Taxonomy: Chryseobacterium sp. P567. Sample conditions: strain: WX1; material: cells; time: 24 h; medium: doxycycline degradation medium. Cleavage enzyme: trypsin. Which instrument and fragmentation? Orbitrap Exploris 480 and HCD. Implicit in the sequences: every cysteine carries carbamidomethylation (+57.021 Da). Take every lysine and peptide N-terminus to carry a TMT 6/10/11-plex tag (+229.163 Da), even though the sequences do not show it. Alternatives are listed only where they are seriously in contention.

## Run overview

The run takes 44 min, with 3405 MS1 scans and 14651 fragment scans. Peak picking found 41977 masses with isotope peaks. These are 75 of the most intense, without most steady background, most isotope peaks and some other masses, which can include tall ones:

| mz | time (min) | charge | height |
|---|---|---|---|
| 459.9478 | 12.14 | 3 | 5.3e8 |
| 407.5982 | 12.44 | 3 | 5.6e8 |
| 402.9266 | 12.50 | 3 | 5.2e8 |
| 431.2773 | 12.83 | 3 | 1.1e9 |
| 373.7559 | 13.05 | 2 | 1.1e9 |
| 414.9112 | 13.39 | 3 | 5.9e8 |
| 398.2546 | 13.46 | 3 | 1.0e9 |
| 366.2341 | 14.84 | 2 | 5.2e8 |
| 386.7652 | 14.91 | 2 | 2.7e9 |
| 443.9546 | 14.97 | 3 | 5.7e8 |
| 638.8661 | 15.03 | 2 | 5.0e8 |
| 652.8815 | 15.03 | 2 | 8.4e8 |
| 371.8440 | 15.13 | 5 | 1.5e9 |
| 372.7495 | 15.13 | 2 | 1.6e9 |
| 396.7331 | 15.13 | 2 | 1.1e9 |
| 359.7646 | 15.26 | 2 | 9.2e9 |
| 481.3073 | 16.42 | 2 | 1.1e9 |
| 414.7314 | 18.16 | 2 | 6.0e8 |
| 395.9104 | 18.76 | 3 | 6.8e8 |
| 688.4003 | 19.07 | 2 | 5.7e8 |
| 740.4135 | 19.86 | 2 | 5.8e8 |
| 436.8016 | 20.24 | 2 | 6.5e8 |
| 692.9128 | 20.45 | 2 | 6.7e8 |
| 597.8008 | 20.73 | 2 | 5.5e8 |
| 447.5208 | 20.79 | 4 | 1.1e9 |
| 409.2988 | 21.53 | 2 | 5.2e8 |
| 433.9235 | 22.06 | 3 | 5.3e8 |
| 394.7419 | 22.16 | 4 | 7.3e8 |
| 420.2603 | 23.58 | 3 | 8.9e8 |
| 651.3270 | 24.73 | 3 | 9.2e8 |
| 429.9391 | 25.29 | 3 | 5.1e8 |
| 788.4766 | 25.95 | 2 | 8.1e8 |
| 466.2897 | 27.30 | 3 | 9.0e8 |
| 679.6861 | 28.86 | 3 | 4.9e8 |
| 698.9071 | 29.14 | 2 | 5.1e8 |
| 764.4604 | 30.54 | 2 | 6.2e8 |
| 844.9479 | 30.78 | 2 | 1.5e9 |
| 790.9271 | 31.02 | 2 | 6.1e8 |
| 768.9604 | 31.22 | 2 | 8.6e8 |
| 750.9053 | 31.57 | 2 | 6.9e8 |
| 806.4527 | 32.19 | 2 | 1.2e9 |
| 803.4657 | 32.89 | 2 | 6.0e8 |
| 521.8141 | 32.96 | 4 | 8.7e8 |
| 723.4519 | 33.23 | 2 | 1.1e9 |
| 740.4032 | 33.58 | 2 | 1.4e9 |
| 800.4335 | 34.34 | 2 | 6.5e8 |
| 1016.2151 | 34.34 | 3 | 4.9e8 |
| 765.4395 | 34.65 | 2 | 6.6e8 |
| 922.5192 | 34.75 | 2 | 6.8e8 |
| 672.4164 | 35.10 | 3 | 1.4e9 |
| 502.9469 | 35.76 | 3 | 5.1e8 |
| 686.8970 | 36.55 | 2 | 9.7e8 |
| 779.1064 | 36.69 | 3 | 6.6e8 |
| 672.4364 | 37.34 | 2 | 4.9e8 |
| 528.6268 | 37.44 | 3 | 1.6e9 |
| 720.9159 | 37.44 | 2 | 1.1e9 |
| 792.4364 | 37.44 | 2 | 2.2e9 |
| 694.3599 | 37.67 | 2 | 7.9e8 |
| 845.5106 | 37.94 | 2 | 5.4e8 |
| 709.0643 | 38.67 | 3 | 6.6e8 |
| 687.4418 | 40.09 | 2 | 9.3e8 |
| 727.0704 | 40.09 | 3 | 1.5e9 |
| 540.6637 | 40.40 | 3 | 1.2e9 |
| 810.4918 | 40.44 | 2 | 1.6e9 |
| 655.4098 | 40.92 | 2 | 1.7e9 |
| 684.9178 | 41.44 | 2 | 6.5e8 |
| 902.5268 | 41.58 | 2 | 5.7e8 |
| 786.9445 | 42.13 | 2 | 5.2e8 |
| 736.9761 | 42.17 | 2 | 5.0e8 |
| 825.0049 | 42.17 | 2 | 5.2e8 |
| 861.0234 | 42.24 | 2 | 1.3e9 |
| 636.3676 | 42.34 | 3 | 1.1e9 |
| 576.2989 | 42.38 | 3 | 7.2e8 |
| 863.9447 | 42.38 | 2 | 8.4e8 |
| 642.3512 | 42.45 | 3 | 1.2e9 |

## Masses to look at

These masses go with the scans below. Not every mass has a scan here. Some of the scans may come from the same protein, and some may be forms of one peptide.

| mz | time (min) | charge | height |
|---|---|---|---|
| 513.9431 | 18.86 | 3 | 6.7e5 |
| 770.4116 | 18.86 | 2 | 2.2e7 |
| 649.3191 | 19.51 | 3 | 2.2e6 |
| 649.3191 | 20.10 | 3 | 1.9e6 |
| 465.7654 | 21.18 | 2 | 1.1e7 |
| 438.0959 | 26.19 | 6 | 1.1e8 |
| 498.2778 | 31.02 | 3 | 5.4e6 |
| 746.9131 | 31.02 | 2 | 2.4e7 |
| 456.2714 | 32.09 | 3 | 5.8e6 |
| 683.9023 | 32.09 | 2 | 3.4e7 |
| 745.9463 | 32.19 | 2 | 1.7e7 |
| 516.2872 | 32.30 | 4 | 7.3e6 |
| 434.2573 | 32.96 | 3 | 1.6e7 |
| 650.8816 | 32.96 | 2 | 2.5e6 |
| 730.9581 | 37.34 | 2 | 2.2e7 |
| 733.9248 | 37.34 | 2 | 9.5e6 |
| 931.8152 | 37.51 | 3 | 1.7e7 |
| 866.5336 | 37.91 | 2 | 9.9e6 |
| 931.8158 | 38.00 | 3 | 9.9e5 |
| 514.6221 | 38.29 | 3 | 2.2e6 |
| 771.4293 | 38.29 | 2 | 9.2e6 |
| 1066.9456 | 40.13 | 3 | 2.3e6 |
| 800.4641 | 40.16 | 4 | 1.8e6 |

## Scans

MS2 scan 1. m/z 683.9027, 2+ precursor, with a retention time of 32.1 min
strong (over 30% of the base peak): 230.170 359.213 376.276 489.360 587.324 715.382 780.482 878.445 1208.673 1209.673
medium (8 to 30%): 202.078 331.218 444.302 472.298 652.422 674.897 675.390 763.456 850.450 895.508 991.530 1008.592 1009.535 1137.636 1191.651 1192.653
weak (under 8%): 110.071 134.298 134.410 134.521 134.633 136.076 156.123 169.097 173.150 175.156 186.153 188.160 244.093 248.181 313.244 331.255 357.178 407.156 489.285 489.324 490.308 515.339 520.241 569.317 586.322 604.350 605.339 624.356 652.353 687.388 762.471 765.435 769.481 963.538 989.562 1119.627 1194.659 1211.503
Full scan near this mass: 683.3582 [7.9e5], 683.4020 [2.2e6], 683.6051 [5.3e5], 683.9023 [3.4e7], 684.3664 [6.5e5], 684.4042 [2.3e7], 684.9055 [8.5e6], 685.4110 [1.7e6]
Assigned peaks:
m/z 376.28: y1 +K
m/z 489.36: y2 +L
m/z 652.42: y3 +Y
m/z 780.48: y4 +Q
m/z 895.51: y5 +D
m/z 1008.59: y6 +L
m/z 359.21: b1 +E
m/z 472.30: b2 +L
m/z 587.32: b3 +D
m/z 715.38: b4 +Q
m/z 878.45: b5 +Y
m/z 991.53: b6 +L
m/z 762.47: y4-H2O
m/z 763.46: y4-NH3
m/z 569.32: b3-H2O
m/z 331.22: a1
m/z 444.30: a2
m/z 687.39: a4
m/z 850.45: a5
m/z 963.54: a6
m/z 674.90: p-H2O^2
m/z 675.39: p-NH3^2
m/z 244.09: internal-DQ
m/z 357.18: internal-LDQ
m/z 407.16: internal-DQY
m/z 520.24: internal-LDQY
m/z 136.08: immonium Y
m/z 230.17: cleaved tag
Plausible peptides:
  ELDQYLK (99%)
From: 1,4-dihydroxy-2-naphthoate octaprenyltransferase (menA, A0AAD1DV98, Chryseobacterium indologenes)

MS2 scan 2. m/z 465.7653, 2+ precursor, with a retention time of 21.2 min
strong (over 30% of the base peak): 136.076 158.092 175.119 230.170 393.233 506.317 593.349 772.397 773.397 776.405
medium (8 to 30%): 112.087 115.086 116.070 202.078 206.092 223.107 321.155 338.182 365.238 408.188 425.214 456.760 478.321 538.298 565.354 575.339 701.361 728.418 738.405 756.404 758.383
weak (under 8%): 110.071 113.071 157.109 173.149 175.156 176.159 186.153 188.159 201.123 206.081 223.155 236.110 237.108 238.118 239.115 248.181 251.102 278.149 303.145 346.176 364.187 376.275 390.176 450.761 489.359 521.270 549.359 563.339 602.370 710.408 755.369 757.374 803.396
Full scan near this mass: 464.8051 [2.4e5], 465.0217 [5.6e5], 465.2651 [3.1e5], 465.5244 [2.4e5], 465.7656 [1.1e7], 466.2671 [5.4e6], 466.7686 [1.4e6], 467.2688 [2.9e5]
Assigned peaks: none
Plausible peptides: no confident match

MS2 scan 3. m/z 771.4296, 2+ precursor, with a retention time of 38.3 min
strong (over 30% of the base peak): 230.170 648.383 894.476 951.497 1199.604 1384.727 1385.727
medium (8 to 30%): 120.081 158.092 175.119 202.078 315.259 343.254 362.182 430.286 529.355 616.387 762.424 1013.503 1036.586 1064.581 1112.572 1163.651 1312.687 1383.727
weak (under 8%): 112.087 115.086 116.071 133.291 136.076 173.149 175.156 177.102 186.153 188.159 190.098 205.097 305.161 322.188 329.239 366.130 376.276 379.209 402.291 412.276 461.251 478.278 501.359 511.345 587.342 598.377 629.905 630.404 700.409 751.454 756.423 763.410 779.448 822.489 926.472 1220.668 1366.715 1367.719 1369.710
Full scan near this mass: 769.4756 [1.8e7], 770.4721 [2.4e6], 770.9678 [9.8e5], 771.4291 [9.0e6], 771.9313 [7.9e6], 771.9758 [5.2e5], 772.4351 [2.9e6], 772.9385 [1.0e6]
Assigned peaks:
m/z 175.12: y1 +R
m/z 322.19: y2 +F
m/z 379.21: y3 +G
m/z 478.28: y4 +V
m/z 648.38: y6 +GL
m/z 763.41: y7 +D
m/z 926.47: y8 +Y
m/z 1013.50: y9 +S
m/z 1112.57: y10 +V
m/z 1199.60: y11 +S
m/z 343.25: b1 +L
m/z 430.29: b2 +S
m/z 529.36: b3 +V
m/z 616.39: b4 +S
m/z 779.45: b5 +Y
m/z 894.48: b6 +D
m/z 951.50: b7 +G
m/z 1064.58: b8 +L
m/z 1163.65: b9 +V
m/z 1220.67: b10 +G
m/z 158.09: y1-NH3
m/z 305.16: y2-NH3
m/z 362.18: y3-NH3
m/z 461.25: y4-NH3
m/z 412.28: b2-H2O
m/z 511.35: b3-H2O
m/z 598.38: b4-H2O
m/z 315.26: a1
m/z 402.29: a2
m/z 501.36: a3
m/z 751.45: a5
m/z 1036.59: a8
m/z 762.42: p-H2O^2
m/z 177.10: internal-GF-CO
m/z 205.10: internal-GF
m/z 366.13: internal-SYD
m/z 112.09: immonium R-NH3
m/z 120.08: immonium F
m/z 136.08: immonium Y
m/z 230.17: cleaved tag
Plausible peptides:
  LSVSYDGLVGFR (99%)
From: SusC/RagA family TonB-linked outer membrane protein (EU348_03050, A0A411DIJ2, Chryseobacterium indologenes)

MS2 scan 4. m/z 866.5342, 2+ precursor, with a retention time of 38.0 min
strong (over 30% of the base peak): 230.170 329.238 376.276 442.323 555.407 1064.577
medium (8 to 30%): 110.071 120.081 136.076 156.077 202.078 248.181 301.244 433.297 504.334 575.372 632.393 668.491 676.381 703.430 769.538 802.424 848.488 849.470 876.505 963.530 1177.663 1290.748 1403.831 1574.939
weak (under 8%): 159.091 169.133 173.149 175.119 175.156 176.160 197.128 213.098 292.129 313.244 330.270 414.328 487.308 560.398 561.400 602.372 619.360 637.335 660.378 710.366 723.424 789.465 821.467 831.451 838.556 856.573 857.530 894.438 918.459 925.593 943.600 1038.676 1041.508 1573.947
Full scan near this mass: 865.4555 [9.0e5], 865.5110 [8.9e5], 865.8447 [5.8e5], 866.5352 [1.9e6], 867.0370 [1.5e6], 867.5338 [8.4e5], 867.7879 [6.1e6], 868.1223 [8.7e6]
Assigned peaks:
m/z 376.28: y1 +K
m/z 433.30: y2 +G
m/z 619.36: y4 +GE
m/z 676.38: y5 +G
m/z 789.47: y6 +I
m/z 876.51: y7 +S
m/z 963.53: y8 +S
m/z 1064.58: y9 +T
m/z 1177.66: y10 +I
m/z 1290.75: y11 +L
m/z 1403.83: y12 +I
m/z 329.24: b1 +V
m/z 442.32: b2 +I
m/z 555.41: b3 +L
m/z 668.49: b4 +I
m/z 769.54: b5 +T
m/z 856.57: b6 +S
m/z 943.60: b7 +S
m/z 838.56: b6-H2O
m/z 925.59: b7-H2O
m/z 1038.68: b8-H2O
m/z 301.24: a1
m/z 414.33: a2
m/z 857.53: p-H2O^2
m/z 230.17: cleaved tag
Plausible peptides:
  VILITSSIGGEGK (99%)
From: non-specific protein-tyrosine kinase (EU348_12755, A0A411DNQ4, Chryseobacterium indologenes)

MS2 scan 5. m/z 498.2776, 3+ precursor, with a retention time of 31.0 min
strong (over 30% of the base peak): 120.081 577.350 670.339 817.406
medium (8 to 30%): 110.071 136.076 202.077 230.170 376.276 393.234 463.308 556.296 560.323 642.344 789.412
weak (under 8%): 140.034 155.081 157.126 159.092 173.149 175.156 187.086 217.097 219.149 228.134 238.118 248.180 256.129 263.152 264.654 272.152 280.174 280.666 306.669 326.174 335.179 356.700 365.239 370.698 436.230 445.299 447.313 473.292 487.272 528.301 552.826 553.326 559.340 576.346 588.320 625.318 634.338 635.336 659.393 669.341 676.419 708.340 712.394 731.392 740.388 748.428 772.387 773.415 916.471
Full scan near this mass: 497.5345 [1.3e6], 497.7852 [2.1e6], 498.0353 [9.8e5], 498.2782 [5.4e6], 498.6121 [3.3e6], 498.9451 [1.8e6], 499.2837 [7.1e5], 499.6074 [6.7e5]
Assigned peaks:
m/z 376.28: y1 +K
m/z 463.31: y2 +S
m/z 577.35: y3 +N
m/z 676.42: y4 +V
m/z 393.23: b1 +Y
m/z 556.30: b2 +Y
m/z 670.34: b3 +N
m/z 817.41: b4 +F
m/z 916.47: b5 +V
m/z 445.30: y2-H2O
m/z 559.34: y3-H2O
m/z 560.32: y3-NH3
m/z 280.17: y3-H2O^2
m/z 280.67: y3-NH3^2
m/z 659.39: y4-NH3
m/z 365.24: a1
m/z 528.30: a2
m/z 642.34: a3
m/z 789.41: a4
m/z 120.08: immonium F
m/z 136.08: immonium Y
m/z 230.17: cleaved tag
Plausible peptides:
  YYNFVNSK (99%)
From: SusC/RagA family TonB-linked outer membrane protein (EU348_03050, A0A411DIJ2, Chryseobacterium indologenes)

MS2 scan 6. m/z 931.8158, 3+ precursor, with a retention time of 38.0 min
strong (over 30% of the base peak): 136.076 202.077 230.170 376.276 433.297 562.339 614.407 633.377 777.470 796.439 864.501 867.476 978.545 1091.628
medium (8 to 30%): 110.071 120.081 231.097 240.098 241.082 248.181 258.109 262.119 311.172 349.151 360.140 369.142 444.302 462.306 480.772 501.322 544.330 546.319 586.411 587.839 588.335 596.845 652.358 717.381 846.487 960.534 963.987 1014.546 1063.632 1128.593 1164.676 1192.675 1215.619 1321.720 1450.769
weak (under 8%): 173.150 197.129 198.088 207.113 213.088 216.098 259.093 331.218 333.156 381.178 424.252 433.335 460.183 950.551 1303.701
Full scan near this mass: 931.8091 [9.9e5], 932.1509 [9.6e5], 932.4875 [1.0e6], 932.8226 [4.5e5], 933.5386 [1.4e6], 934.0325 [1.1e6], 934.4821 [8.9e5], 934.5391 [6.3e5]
Assigned peaks:
m/z 376.28: y1 +K
m/z 433.30: y2 +G
m/z 562.34: y3 +E
m/z 633.38: y4 +A
m/z 796.44: y5 +Y
m/z 867.48: y6 +A
m/z 1014.55: y7 +F
m/z 1128.59: y8 +N
m/z 1215.62: y9 +S
m/z 331.22: b1 +T
m/z 444.30: b2 +I
m/z 501.32: b3 +G
m/z 614.41: b4 +I
m/z 777.47: b5 +Y
m/z 864.50: b6 +S
m/z 978.55: b7 +N
m/z 1091.63: b8 +L
m/z 1192.68: b9 +T
m/z 1321.72: b10 +E
m/z 1450.77: b11 +E
m/z 544.33: y3-H2O
m/z 846.49: b6-H2O
m/z 960.53: b7-H2O
m/z 1303.70: b10-H2O
m/z 586.41: a4
m/z 950.55: a7
m/z 1063.63: a8
m/z 1164.68: a9
m/z 198.09: internal-QS-H2O
m/z 213.09: internal-TE-H2O
m/z 216.10: internal-QS
m/z 231.10: internal-TE
m/z 240.10: internal-EQ-H2O
m/z 241.08: internal-EE-H2O
m/z 258.11: internal-EQ
m/z 259.09: internal-EE
m/z 262.12: internal-NF
m/z 333.16: internal-NFA
m/z 349.15: internal-SNF
m/z 360.14: internal-TEE
m/z 120.08: immonium F
m/z 136.08: immonium Y
m/z 230.17: cleaved tag
Plausible peptides:
  TIGIYSNLTEEQSNFAYAEGK (99%)
From: DinB family protein (EU348_04460, A0A411DJL6, Chryseobacterium indologenes)

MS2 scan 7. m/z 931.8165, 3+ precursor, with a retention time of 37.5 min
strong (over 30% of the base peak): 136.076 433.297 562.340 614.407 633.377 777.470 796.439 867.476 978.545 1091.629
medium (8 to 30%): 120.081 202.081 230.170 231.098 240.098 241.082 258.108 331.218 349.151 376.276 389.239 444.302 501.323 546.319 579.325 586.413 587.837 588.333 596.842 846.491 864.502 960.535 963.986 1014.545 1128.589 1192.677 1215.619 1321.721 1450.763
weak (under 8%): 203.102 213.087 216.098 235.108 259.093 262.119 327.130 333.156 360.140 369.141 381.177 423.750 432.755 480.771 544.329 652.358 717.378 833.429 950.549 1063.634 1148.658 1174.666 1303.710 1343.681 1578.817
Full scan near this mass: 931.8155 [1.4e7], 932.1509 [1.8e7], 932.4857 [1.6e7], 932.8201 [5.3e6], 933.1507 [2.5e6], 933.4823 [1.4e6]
Same precursor as scan 6. Recurring here: that scan's y2, y3, y4, y5, y6, y7, y8 and y9.
Assigned peaks:
m/z 376.28: y1 +K
m/z 433.30: y2 +G
m/z 562.34: y3 +E
m/z 633.38: y4 +A
m/z 796.44: y5 +Y
m/z 867.48: y6 +A
m/z 1014.55: y7 +F
m/z 1128.59: y8 +N
m/z 1215.62: y9 +S
m/z 1343.68: y10 +Q
m/z 331.22: b1 +T
m/z 444.30: b2 +I
m/z 501.32: b3 +G
m/z 614.41: b4 +I
m/z 777.47: b5 +Y
m/z 864.50: b6 +S
m/z 978.55: b7 +N
m/z 1091.63: b8 +L
m/z 1192.68: b9 +T
m/z 1321.72: b10 +E
m/z 1450.76: b11 +E
m/z 1578.82: b12 +Q
m/z 544.33: y3-H2O
m/z 846.49: b6-H2O
m/z 960.54: b7-H2O
m/z 1174.67: b9-H2O
m/z 1303.71: b10-H2O
m/z 586.41: a4
m/z 950.55: a7
m/z 1063.63: a8
m/z 202.08: internal-SN
m/z 203.10: internal-TE-CO
m/z 213.09: internal-TE-H2O
m/z 216.10: internal-QS
m/z 231.10: internal-TE
m/z 235.11: internal-AY
m/z 240.10: internal-EQ-H2O
m/z 241.08: internal-EE-H2O
m/z 258.11: internal-EQ
m/z 259.09: internal-EE
m/z 262.12: internal-NF
m/z 333.16: internal-NFA
m/z 349.15: internal-SNF
m/z 360.14: internal-TEE
m/z 120.08: immonium F
m/z 136.08: immonium Y
m/z 230.17: cleaved tag
Plausible peptides:
  TIGIYSNLTEEQSNFAYAEGK (99%)
From: DinB family protein (EU348_04460, A0A411DJL6, Chryseobacterium indologenes)

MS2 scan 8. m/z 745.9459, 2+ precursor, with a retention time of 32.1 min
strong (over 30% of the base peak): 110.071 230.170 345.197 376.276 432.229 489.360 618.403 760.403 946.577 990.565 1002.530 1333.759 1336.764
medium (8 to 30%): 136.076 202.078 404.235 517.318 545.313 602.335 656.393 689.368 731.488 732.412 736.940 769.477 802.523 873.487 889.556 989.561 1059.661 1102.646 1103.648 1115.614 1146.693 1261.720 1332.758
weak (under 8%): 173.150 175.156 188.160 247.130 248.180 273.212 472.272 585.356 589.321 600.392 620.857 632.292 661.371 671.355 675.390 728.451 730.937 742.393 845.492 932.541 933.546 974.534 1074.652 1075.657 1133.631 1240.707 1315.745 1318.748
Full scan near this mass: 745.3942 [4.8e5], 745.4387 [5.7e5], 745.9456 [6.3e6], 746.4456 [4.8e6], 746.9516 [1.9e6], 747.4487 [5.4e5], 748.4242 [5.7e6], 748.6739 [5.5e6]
Assigned peaks:
m/z 376.28: y1 +K
m/z 489.36: y2 +I
m/z 618.40: y3 +E
m/z 731.49: y4 +I
m/z 802.52: y5 +A
m/z 889.56: y6 +S
m/z 946.58: y7 +G
m/z 1059.66: y8 +I
m/z 1146.69: y9 +S
m/z 345.20: b1 +D
m/z 432.23: b2 +S
m/z 545.31: b3 +I
m/z 602.34: b4 +G
m/z 689.37: b5 +S
m/z 760.40: b6 +A
m/z 873.49: b7 +I
m/z 1002.53: b8 +E
m/z 1115.61: b9 +I
m/z 600.39: y3-H2O
m/z 671.36: b5-H2O
m/z 742.39: b6-H2O
m/z 404.24: a2
m/z 517.32: a3
m/z 661.37: a5
m/z 732.41: a6
m/z 845.49: a7
m/z 974.53: a8
m/z 736.94: p-H2O^2
m/z 230.17: cleaved tag
Plausible peptides:
  DSIGSAIEIK (50%)
  DSIGSALEIK (50%)
Leucine and isoleucine cannot be told apart here.
From: Pirin family protein (EG352_20040, A0AAD1DWT9, Chryseobacterium indologenes)

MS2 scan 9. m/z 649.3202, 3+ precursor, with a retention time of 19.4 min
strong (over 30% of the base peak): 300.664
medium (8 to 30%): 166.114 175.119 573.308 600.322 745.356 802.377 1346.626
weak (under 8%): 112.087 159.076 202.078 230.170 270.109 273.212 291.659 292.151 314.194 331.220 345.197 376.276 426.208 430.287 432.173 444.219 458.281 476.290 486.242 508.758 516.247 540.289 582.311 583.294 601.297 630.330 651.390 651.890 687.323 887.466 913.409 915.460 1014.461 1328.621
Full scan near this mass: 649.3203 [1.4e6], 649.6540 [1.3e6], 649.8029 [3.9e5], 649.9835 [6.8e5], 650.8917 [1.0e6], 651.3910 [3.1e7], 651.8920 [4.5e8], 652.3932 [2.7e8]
Assigned peaks:
m/z 175.12: y1 +R
m/z 331.22: y2 +R
m/z 166.11: y2^2
m/z 600.32: y5 +PGD
m/z 300.66: y5^2
m/z 516.25: y10^2
m/z 601.30: y12^2 +GI
m/z 687.32: y14^2 +GN(+0.98)
m/z 345.20: b1 +D
m/z 458.28: b2 +L
m/z 573.31: b3 +N(+0.98)
m/z 630.33: b4 +G
m/z 745.36: b5 +N(+0.98)
m/z 802.38: b6 +G
m/z 915.46: b7 +I
m/z 1346.63: b12
m/z 314.19: y2-NH3
m/z 486.24: y4-NH3
m/z 582.31: y5-H2O
m/z 583.29: y5-NH3
m/z 291.66: y5-H2O^2
m/z 292.15: y5-NH3^2
m/z 913.41: y9-NH3
m/z 1014.46: y10-NH3
m/z 1328.62: b12-H2O
m/z 430.29: a2
m/z 887.47: a7
m/z 159.08: internal-TG
m/z 270.11: internal-DPG
m/z 426.21: internal-PGDR
m/z 112.09: immonium R-NH3
m/z 230.17: cleaved tag
Plausible peptides:
  DLN(+0.98)GN(+0.98)GITGSADPGDRR (99%)
From: SusC/RagA family TonB-linked outer membrane protein (EU348_03050, A0A411DIJ2, Chryseobacterium indologenes)

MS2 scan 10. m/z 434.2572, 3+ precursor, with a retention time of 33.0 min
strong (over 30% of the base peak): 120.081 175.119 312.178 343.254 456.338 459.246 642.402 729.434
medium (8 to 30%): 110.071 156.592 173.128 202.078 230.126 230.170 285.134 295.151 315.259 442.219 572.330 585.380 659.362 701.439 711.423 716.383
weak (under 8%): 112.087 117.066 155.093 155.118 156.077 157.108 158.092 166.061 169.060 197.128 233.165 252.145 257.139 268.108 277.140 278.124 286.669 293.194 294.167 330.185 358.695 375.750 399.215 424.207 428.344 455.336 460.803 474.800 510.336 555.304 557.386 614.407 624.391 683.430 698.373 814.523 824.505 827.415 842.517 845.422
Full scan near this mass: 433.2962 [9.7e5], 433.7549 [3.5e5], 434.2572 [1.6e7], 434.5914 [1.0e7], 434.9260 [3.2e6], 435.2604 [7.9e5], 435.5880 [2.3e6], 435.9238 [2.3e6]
Assigned peaks:
m/z 175.12: y1 +R
m/z 312.18: y2 +H
m/z 156.59: y2^2
m/z 459.25: y3 +F
m/z 230.13: y3^2
m/z 572.33: y4 +I
m/z 286.67: y4^2
m/z 659.36: y5 +S
m/z 330.19: y5^2
m/z 716.38: y6 +G
m/z 358.70: y6^2
m/z 845.42: y7 +E
m/z 343.25: b1 +L
m/z 456.34: b2 +L
m/z 585.38: b3 +E
m/z 642.40: b4 +G
m/z 729.43: b5 +S
m/z 842.52: b6 +I
m/z 157.11: y1-H2O
m/z 158.09: y1-NH3
m/z 294.17: y2-H2O
m/z 295.15: y2-NH3
m/z 442.22: y3-NH3
m/z 555.30: y4-NH3
m/z 698.37: y6-H2O
m/z 827.42: y7-H2O
m/z 624.39: b4-H2O
m/z 711.42: b5-H2O
m/z 824.51: b6-H2O
m/z 315.26: a1
m/z 428.34: a2
m/z 557.39: a3
m/z 614.41: a4
m/z 701.44: a5
m/z 814.52: a6
m/z 257.14: internal-FH-CO
m/z 285.13: internal-FH
m/z 110.07: immonium H
m/z 112.09: immonium R-NH3
m/z 120.08: immonium F
m/z 230.17: cleaved tag
Plausible peptides:
  LLEGSIFHR (99%)
From: Pirin family protein (EG352_20040, A0AAD1DWT9, Chryseobacterium indologenes)

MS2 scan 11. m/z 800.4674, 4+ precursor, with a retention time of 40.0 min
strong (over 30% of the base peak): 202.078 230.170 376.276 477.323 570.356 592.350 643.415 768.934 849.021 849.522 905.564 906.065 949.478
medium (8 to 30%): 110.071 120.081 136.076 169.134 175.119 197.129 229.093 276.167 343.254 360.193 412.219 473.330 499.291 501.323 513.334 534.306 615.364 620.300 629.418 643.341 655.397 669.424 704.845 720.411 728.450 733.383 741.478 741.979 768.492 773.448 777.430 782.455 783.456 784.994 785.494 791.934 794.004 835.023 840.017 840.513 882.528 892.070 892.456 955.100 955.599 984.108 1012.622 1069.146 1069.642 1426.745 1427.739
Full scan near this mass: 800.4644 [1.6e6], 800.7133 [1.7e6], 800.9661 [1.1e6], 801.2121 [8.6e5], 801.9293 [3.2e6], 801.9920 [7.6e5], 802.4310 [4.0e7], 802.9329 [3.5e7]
Assigned peaks:
m/z 376.28: y1 +K
m/z 477.32: y2 +T
m/z 592.35: y3 +D
m/z 720.41: y4 +Q
m/z 777.43: y5 +G
m/z 892.46: y6 +N(+0.98)
m/z 949.48: y7 +G
m/z 343.25: b1 +L
m/z 501.32: b3 +AS
m/z 728.45: b5 +IN
m/z 643.42: b8^2 +LSK
m/z 741.48: b10^2 +PV
m/z 784.99: b11^2 +S
m/z 849.02: b12^2 +Q
m/z 905.56: b13^2 +I
m/z 955.10: b14^2 +V
m/z 1069.15: b17^2 +GGN
m/z 840.02: b12-H2O^2
m/z 840.51: b12-NH3^2
m/z 473.33: a3
m/z 229.09: internal-GGN
m/z 412.22: internal-PVSQ
m/z 230.17: cleaved tag
m/z 741.98: b10^2 13C
m/z 785.49: b11^2 13C
m/z 849.52: b12^2 13C
m/z 906.07: b13^2 13C
m/z 955.60: b14^2 13C
m/z 1069.64: b17^2 13C
Plausible peptides:
  LASINLSKPVSQIVGGNLGN(+0.98)GQDTK (90%)
From: SusC/RagA family TonB-linked outer membrane protein (EU348_03050, A0A411DIJ2, Chryseobacterium indologenes)

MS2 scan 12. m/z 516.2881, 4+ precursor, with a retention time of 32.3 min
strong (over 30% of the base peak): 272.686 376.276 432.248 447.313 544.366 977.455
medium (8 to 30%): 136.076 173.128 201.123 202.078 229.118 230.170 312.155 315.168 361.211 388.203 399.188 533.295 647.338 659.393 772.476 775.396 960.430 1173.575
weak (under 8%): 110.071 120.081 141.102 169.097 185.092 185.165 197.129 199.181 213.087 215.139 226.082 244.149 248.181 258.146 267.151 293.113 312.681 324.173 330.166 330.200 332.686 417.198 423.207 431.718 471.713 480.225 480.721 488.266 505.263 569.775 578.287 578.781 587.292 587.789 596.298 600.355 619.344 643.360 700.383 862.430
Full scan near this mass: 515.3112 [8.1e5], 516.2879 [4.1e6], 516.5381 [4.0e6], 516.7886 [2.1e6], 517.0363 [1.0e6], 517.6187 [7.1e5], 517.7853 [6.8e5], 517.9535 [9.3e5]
Assigned peaks:
m/z 376.28: y1 +K
m/z 447.31: y2 +A
m/z 544.37: y3 +P
m/z 272.69: y3^2
m/z 659.39: y4 +D
m/z 330.20: y4^2
m/z 772.48: y5 +I
m/z 361.21: b1 +M
m/z 432.25: b2 +A
m/z 533.30: b3 +T
m/z 647.34: b4 +N
m/z 775.40: b5 +Q
m/z 862.43: b6 +S
m/z 977.46: b7 +D
m/z 960.43: b7-NH3
m/z 1173.58: b9-H2O
m/z 619.34: a4
m/z 141.10: internal-PA-CO
m/z 169.10: internal-PA
m/z 173.13: internal-TV-CO
m/z 185.09: internal-DP-CO
m/z 197.13: internal-IT-H2O
m/z 201.12: internal-TV
m/z 213.09: internal-DP
m/z 215.14: internal-IT
m/z 229.12: internal-DI
m/z 312.16: internal-DIT-H2O
m/z 330.17: internal-DIT
m/z 417.20: internal-SDIT
m/z 230.17: cleaved tag
Plausible peptides:
  MATNQSDITVIDPAK (99%)
From: non-specific protein-tyrosine kinase (EU348_12755, A0A411DNQ4, Chryseobacterium indologenes)

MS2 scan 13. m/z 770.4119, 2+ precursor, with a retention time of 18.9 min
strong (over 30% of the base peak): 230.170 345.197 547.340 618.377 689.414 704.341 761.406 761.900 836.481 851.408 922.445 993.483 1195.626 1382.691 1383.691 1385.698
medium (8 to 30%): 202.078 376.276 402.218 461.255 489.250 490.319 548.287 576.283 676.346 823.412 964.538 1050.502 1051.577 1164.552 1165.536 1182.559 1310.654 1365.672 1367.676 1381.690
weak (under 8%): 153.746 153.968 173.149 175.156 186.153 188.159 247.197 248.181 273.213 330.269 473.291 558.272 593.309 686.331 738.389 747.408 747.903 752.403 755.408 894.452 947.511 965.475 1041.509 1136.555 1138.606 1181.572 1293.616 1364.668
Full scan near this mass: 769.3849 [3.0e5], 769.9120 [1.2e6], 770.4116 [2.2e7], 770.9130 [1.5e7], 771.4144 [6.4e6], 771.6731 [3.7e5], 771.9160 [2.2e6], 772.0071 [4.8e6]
Assigned peaks:
m/z 376.28: y1 +K
m/z 490.32: y2 +N
m/z 547.34: y3 +G
m/z 618.38: y4 +A
m/z 689.41: y5 +A
m/z 836.48: y6 +F
m/z 964.54: y7 +Q
m/z 1051.58: y8 +S
m/z 1138.61: y9 +S
m/z 1195.63: y10 +G
m/z 345.20: b1 +D
m/z 402.22: b2 +G
m/z 489.25: b3 +S
m/z 576.28: b4 +S
m/z 704.34: b5 +Q
m/z 851.41: b6 +F
m/z 922.45: b7 +A
m/z 993.48: b8 +A
m/z 1050.50: b9 +G
m/z 1164.55: b10 +N
m/z 473.29: y2-NH3
m/z 947.51: y7-NH3
m/z 558.27: b4-H2O
m/z 686.33: b5-H2O
m/z 461.26: a3
m/z 548.29: a4
m/z 676.35: a5
m/z 823.41: a6
m/z 894.45: a7
m/z 1136.56: a10
m/z 761.41: p-H2O^2
m/z 761.90: p-NH3^2
m/z 230.17: cleaved tag
Plausible peptides:
  DGSSQFAAGNK (99%)
From: SusC/RagA family TonB-linked outer membrane protein (EU348_03050, A0A411DIJ2, Chryseobacterium indologenes)

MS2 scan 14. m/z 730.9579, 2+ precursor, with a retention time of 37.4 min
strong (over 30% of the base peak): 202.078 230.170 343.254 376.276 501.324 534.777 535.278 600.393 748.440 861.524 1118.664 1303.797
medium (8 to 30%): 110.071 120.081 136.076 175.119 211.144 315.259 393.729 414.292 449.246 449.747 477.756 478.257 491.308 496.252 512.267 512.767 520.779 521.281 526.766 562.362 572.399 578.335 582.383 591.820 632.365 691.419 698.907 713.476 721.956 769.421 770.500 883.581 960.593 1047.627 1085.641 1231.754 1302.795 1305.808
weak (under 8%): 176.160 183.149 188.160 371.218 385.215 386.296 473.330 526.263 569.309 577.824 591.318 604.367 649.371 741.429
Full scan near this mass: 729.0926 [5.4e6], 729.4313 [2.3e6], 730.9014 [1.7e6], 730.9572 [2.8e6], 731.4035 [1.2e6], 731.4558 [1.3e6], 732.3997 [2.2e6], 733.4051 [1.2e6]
Assigned peaks:
m/z 376.28: y1 +K
m/z 491.31: y2 +D
m/z 578.34: y3 +S
m/z 691.42: y4 +L
m/z 748.44: y5 +G
m/z 861.52: y6 +I
m/z 960.59: y7 +V
m/z 1047.63: y8 +S
m/z 1118.66: y9 +A
m/z 343.25: b1 +L
m/z 414.29: b2 +A
m/z 501.32: b3 +S
m/z 600.39: b4 +V
m/z 713.48: b5 +I
m/z 770.50: b6 +G
m/z 883.58: b7 +L
m/z 1085.64: b9 +SD
m/z 582.38: b4-H2O
m/z 315.26: a1
m/z 386.30: a2
m/z 473.33: a3
m/z 572.40: a4
m/z 721.96: p-H2O^2
m/z 230.17: cleaved tag
Plausible peptides:
  LASVIGLSDK (95%)
From: non-specific protein-tyrosine kinase (EU348_12755, A0A411DNQ4, Chryseobacterium indologenes)

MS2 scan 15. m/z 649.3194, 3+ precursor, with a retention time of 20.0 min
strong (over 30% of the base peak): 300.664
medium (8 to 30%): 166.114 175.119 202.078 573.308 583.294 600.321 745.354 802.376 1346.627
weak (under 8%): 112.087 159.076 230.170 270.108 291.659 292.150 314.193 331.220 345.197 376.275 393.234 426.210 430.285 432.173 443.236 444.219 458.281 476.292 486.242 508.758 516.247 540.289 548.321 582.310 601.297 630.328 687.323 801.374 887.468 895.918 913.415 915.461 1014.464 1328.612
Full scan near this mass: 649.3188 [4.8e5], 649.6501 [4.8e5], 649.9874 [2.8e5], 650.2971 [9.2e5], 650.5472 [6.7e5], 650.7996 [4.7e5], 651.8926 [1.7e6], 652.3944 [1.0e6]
The same precursor as scan 9. The peaks in common include scan 9's y1, y2, y2^2, y5, y5^2, y10^2, y12^2 and y14^2.
Assigned peaks:
m/z 175.12: y1 +R
m/z 331.22: y2 +R
m/z 166.11: y2^2
m/z 600.32: y5 +PGD
m/z 300.66: y5^2
m/z 516.25: y10^2
m/z 601.30: y12^2 +GI
m/z 687.32: y14^2 +GN(+0.98)
m/z 801.37: y16^2 +LN(+0.98)
m/z 345.20: b1 +D
m/z 458.28: b2 +L
m/z 573.31: b3 +N(+0.98)
m/z 630.33: b4 +G
m/z 745.35: b5 +N(+0.98)
m/z 802.38: b6 +G
m/z 915.46: b7 +I
m/z 1346.63: b12
m/z 314.19: y2-NH3
m/z 486.24: y4-NH3
m/z 582.31: y5-H2O
m/z 583.29: y5-NH3
m/z 291.66: y5-H2O^2
m/z 292.15: y5-NH3^2
m/z 913.42: y9-NH3
m/z 1014.46: y10-NH3
m/z 1328.61: b12-H2O
m/z 430.29: a2
m/z 887.47: a7
m/z 159.08: internal-TG
m/z 270.11: internal-DPG
m/z 426.21: internal-PGDR
m/z 112.09: immonium R-NH3
m/z 230.17: cleaved tag
Plausible peptides:
  DLN(+0.98)GN(+0.98)GITGSADPGDRR (99%)
From: SusC/RagA family TonB-linked outer membrane protein (EU348_03050, A0A411DIJ2, Chryseobacterium indologenes)

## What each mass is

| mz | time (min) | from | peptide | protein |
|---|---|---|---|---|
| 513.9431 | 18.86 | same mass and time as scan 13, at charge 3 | DGSSQFAAGNK | SusC/RagA family TonB-linked outer membrane protein (A0A411DIJ2) |
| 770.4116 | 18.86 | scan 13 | DGSSQFAAGNK | SusC/RagA family TonB-linked outer membrane protein (A0A411DIJ2) |
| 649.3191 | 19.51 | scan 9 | DLN(+0.98)GN(+0.98)GITGSADPGDRR | SusC/RagA family TonB-linked outer membrane protein (A0A411DIJ2) |
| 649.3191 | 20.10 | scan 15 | DLN(+0.98)GN(+0.98)GITGSADPGDRR | SusC/RagA family TonB-linked outer membrane protein (A0A411DIJ2) |
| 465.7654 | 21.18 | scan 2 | unknown | - |
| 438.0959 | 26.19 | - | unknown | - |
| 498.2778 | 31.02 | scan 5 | YYNFVNSK | SusC/RagA family TonB-linked outer membrane protein (A0A411DIJ2) |
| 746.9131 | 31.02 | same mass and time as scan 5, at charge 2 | YYNFVNSK | SusC/RagA family TonB-linked outer membrane protein (A0A411DIJ2) |
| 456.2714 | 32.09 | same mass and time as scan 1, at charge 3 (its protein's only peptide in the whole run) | ELDQYLK | menA (rests on one peptide) |
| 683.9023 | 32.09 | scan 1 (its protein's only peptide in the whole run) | ELDQYLK | menA (rests on one peptide) |
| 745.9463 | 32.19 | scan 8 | DSIGSAIEIK (I or L uncertain) | Pirin family protein (A0AAD1DWT9) |
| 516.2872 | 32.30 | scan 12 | MATNQSDITVIDPAK | non-specific protein-tyrosine kinase (A0A411DNQ4) |
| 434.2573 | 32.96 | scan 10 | LLEGSIFHR | Pirin family protein (A0AAD1DWT9) |
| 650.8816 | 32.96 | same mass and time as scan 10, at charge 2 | LLEGSIFHR | Pirin family protein (A0AAD1DWT9) |
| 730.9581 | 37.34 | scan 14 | LASVIGLSDK | non-specific protein-tyrosine kinase (A0A411DNQ4) |
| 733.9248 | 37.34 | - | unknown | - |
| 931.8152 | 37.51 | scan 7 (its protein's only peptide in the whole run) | TIGIYSNLTEEQSNFAYAEGK | DinB family protein (A0A411DJL6) (rests on one peptide) |
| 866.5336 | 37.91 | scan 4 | VILITSSIGGEGK | non-specific protein-tyrosine kinase (A0A411DNQ4) |
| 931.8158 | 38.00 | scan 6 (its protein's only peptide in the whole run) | TIGIYSNLTEEQSNFAYAEGK | DinB family protein (A0A411DJL6) (rests on one peptide) |
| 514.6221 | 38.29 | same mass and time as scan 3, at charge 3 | LSVSYDGLVGFR | SusC/RagA family TonB-linked outer membrane protein (A0A411DIJ2) |
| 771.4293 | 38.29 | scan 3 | LSVSYDGLVGFR | SusC/RagA family TonB-linked outer membrane protein (A0A411DIJ2) |
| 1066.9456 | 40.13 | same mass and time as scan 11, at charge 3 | LASINLSKPVSQIVGGNLGN(+0.98)GQDTK | SusC/RagA family TonB-linked outer membrane protein (A0A411DIJ2) |
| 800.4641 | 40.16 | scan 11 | LASINLSKPVSQIVGGNLGN(+0.98)GQDTK | SusC/RagA family TonB-linked outer membrane protein (A0A411DIJ2) |

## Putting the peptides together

- Scans 3, 5, 9, 11, 13 and 15: 5 peptides of SusC/RagA family TonB-linked outer membrane protein (EU348_03050, A0A411DIJ2, Chryseobacterium indologenes). These scans cover residues 165-176, 384-391, 527-537, 706-730 and 762-778 of its 949 residues.
- Scans 4, 12 and 14: 3 peptides of non-specific protein-tyrosine kinase (EU348_12755, A0A411DNQ4, Chryseobacterium indologenes). These scans cover residues 501-515, 616-628 and 635-644 of its 834 residues.
- Scans 8 and 10: 2 peptides of Pirin family protein (EG352_20040, A0AAD1DWT9, Chryseobacterium indologenes). These scans cover residues 68-86 of its 299 residues.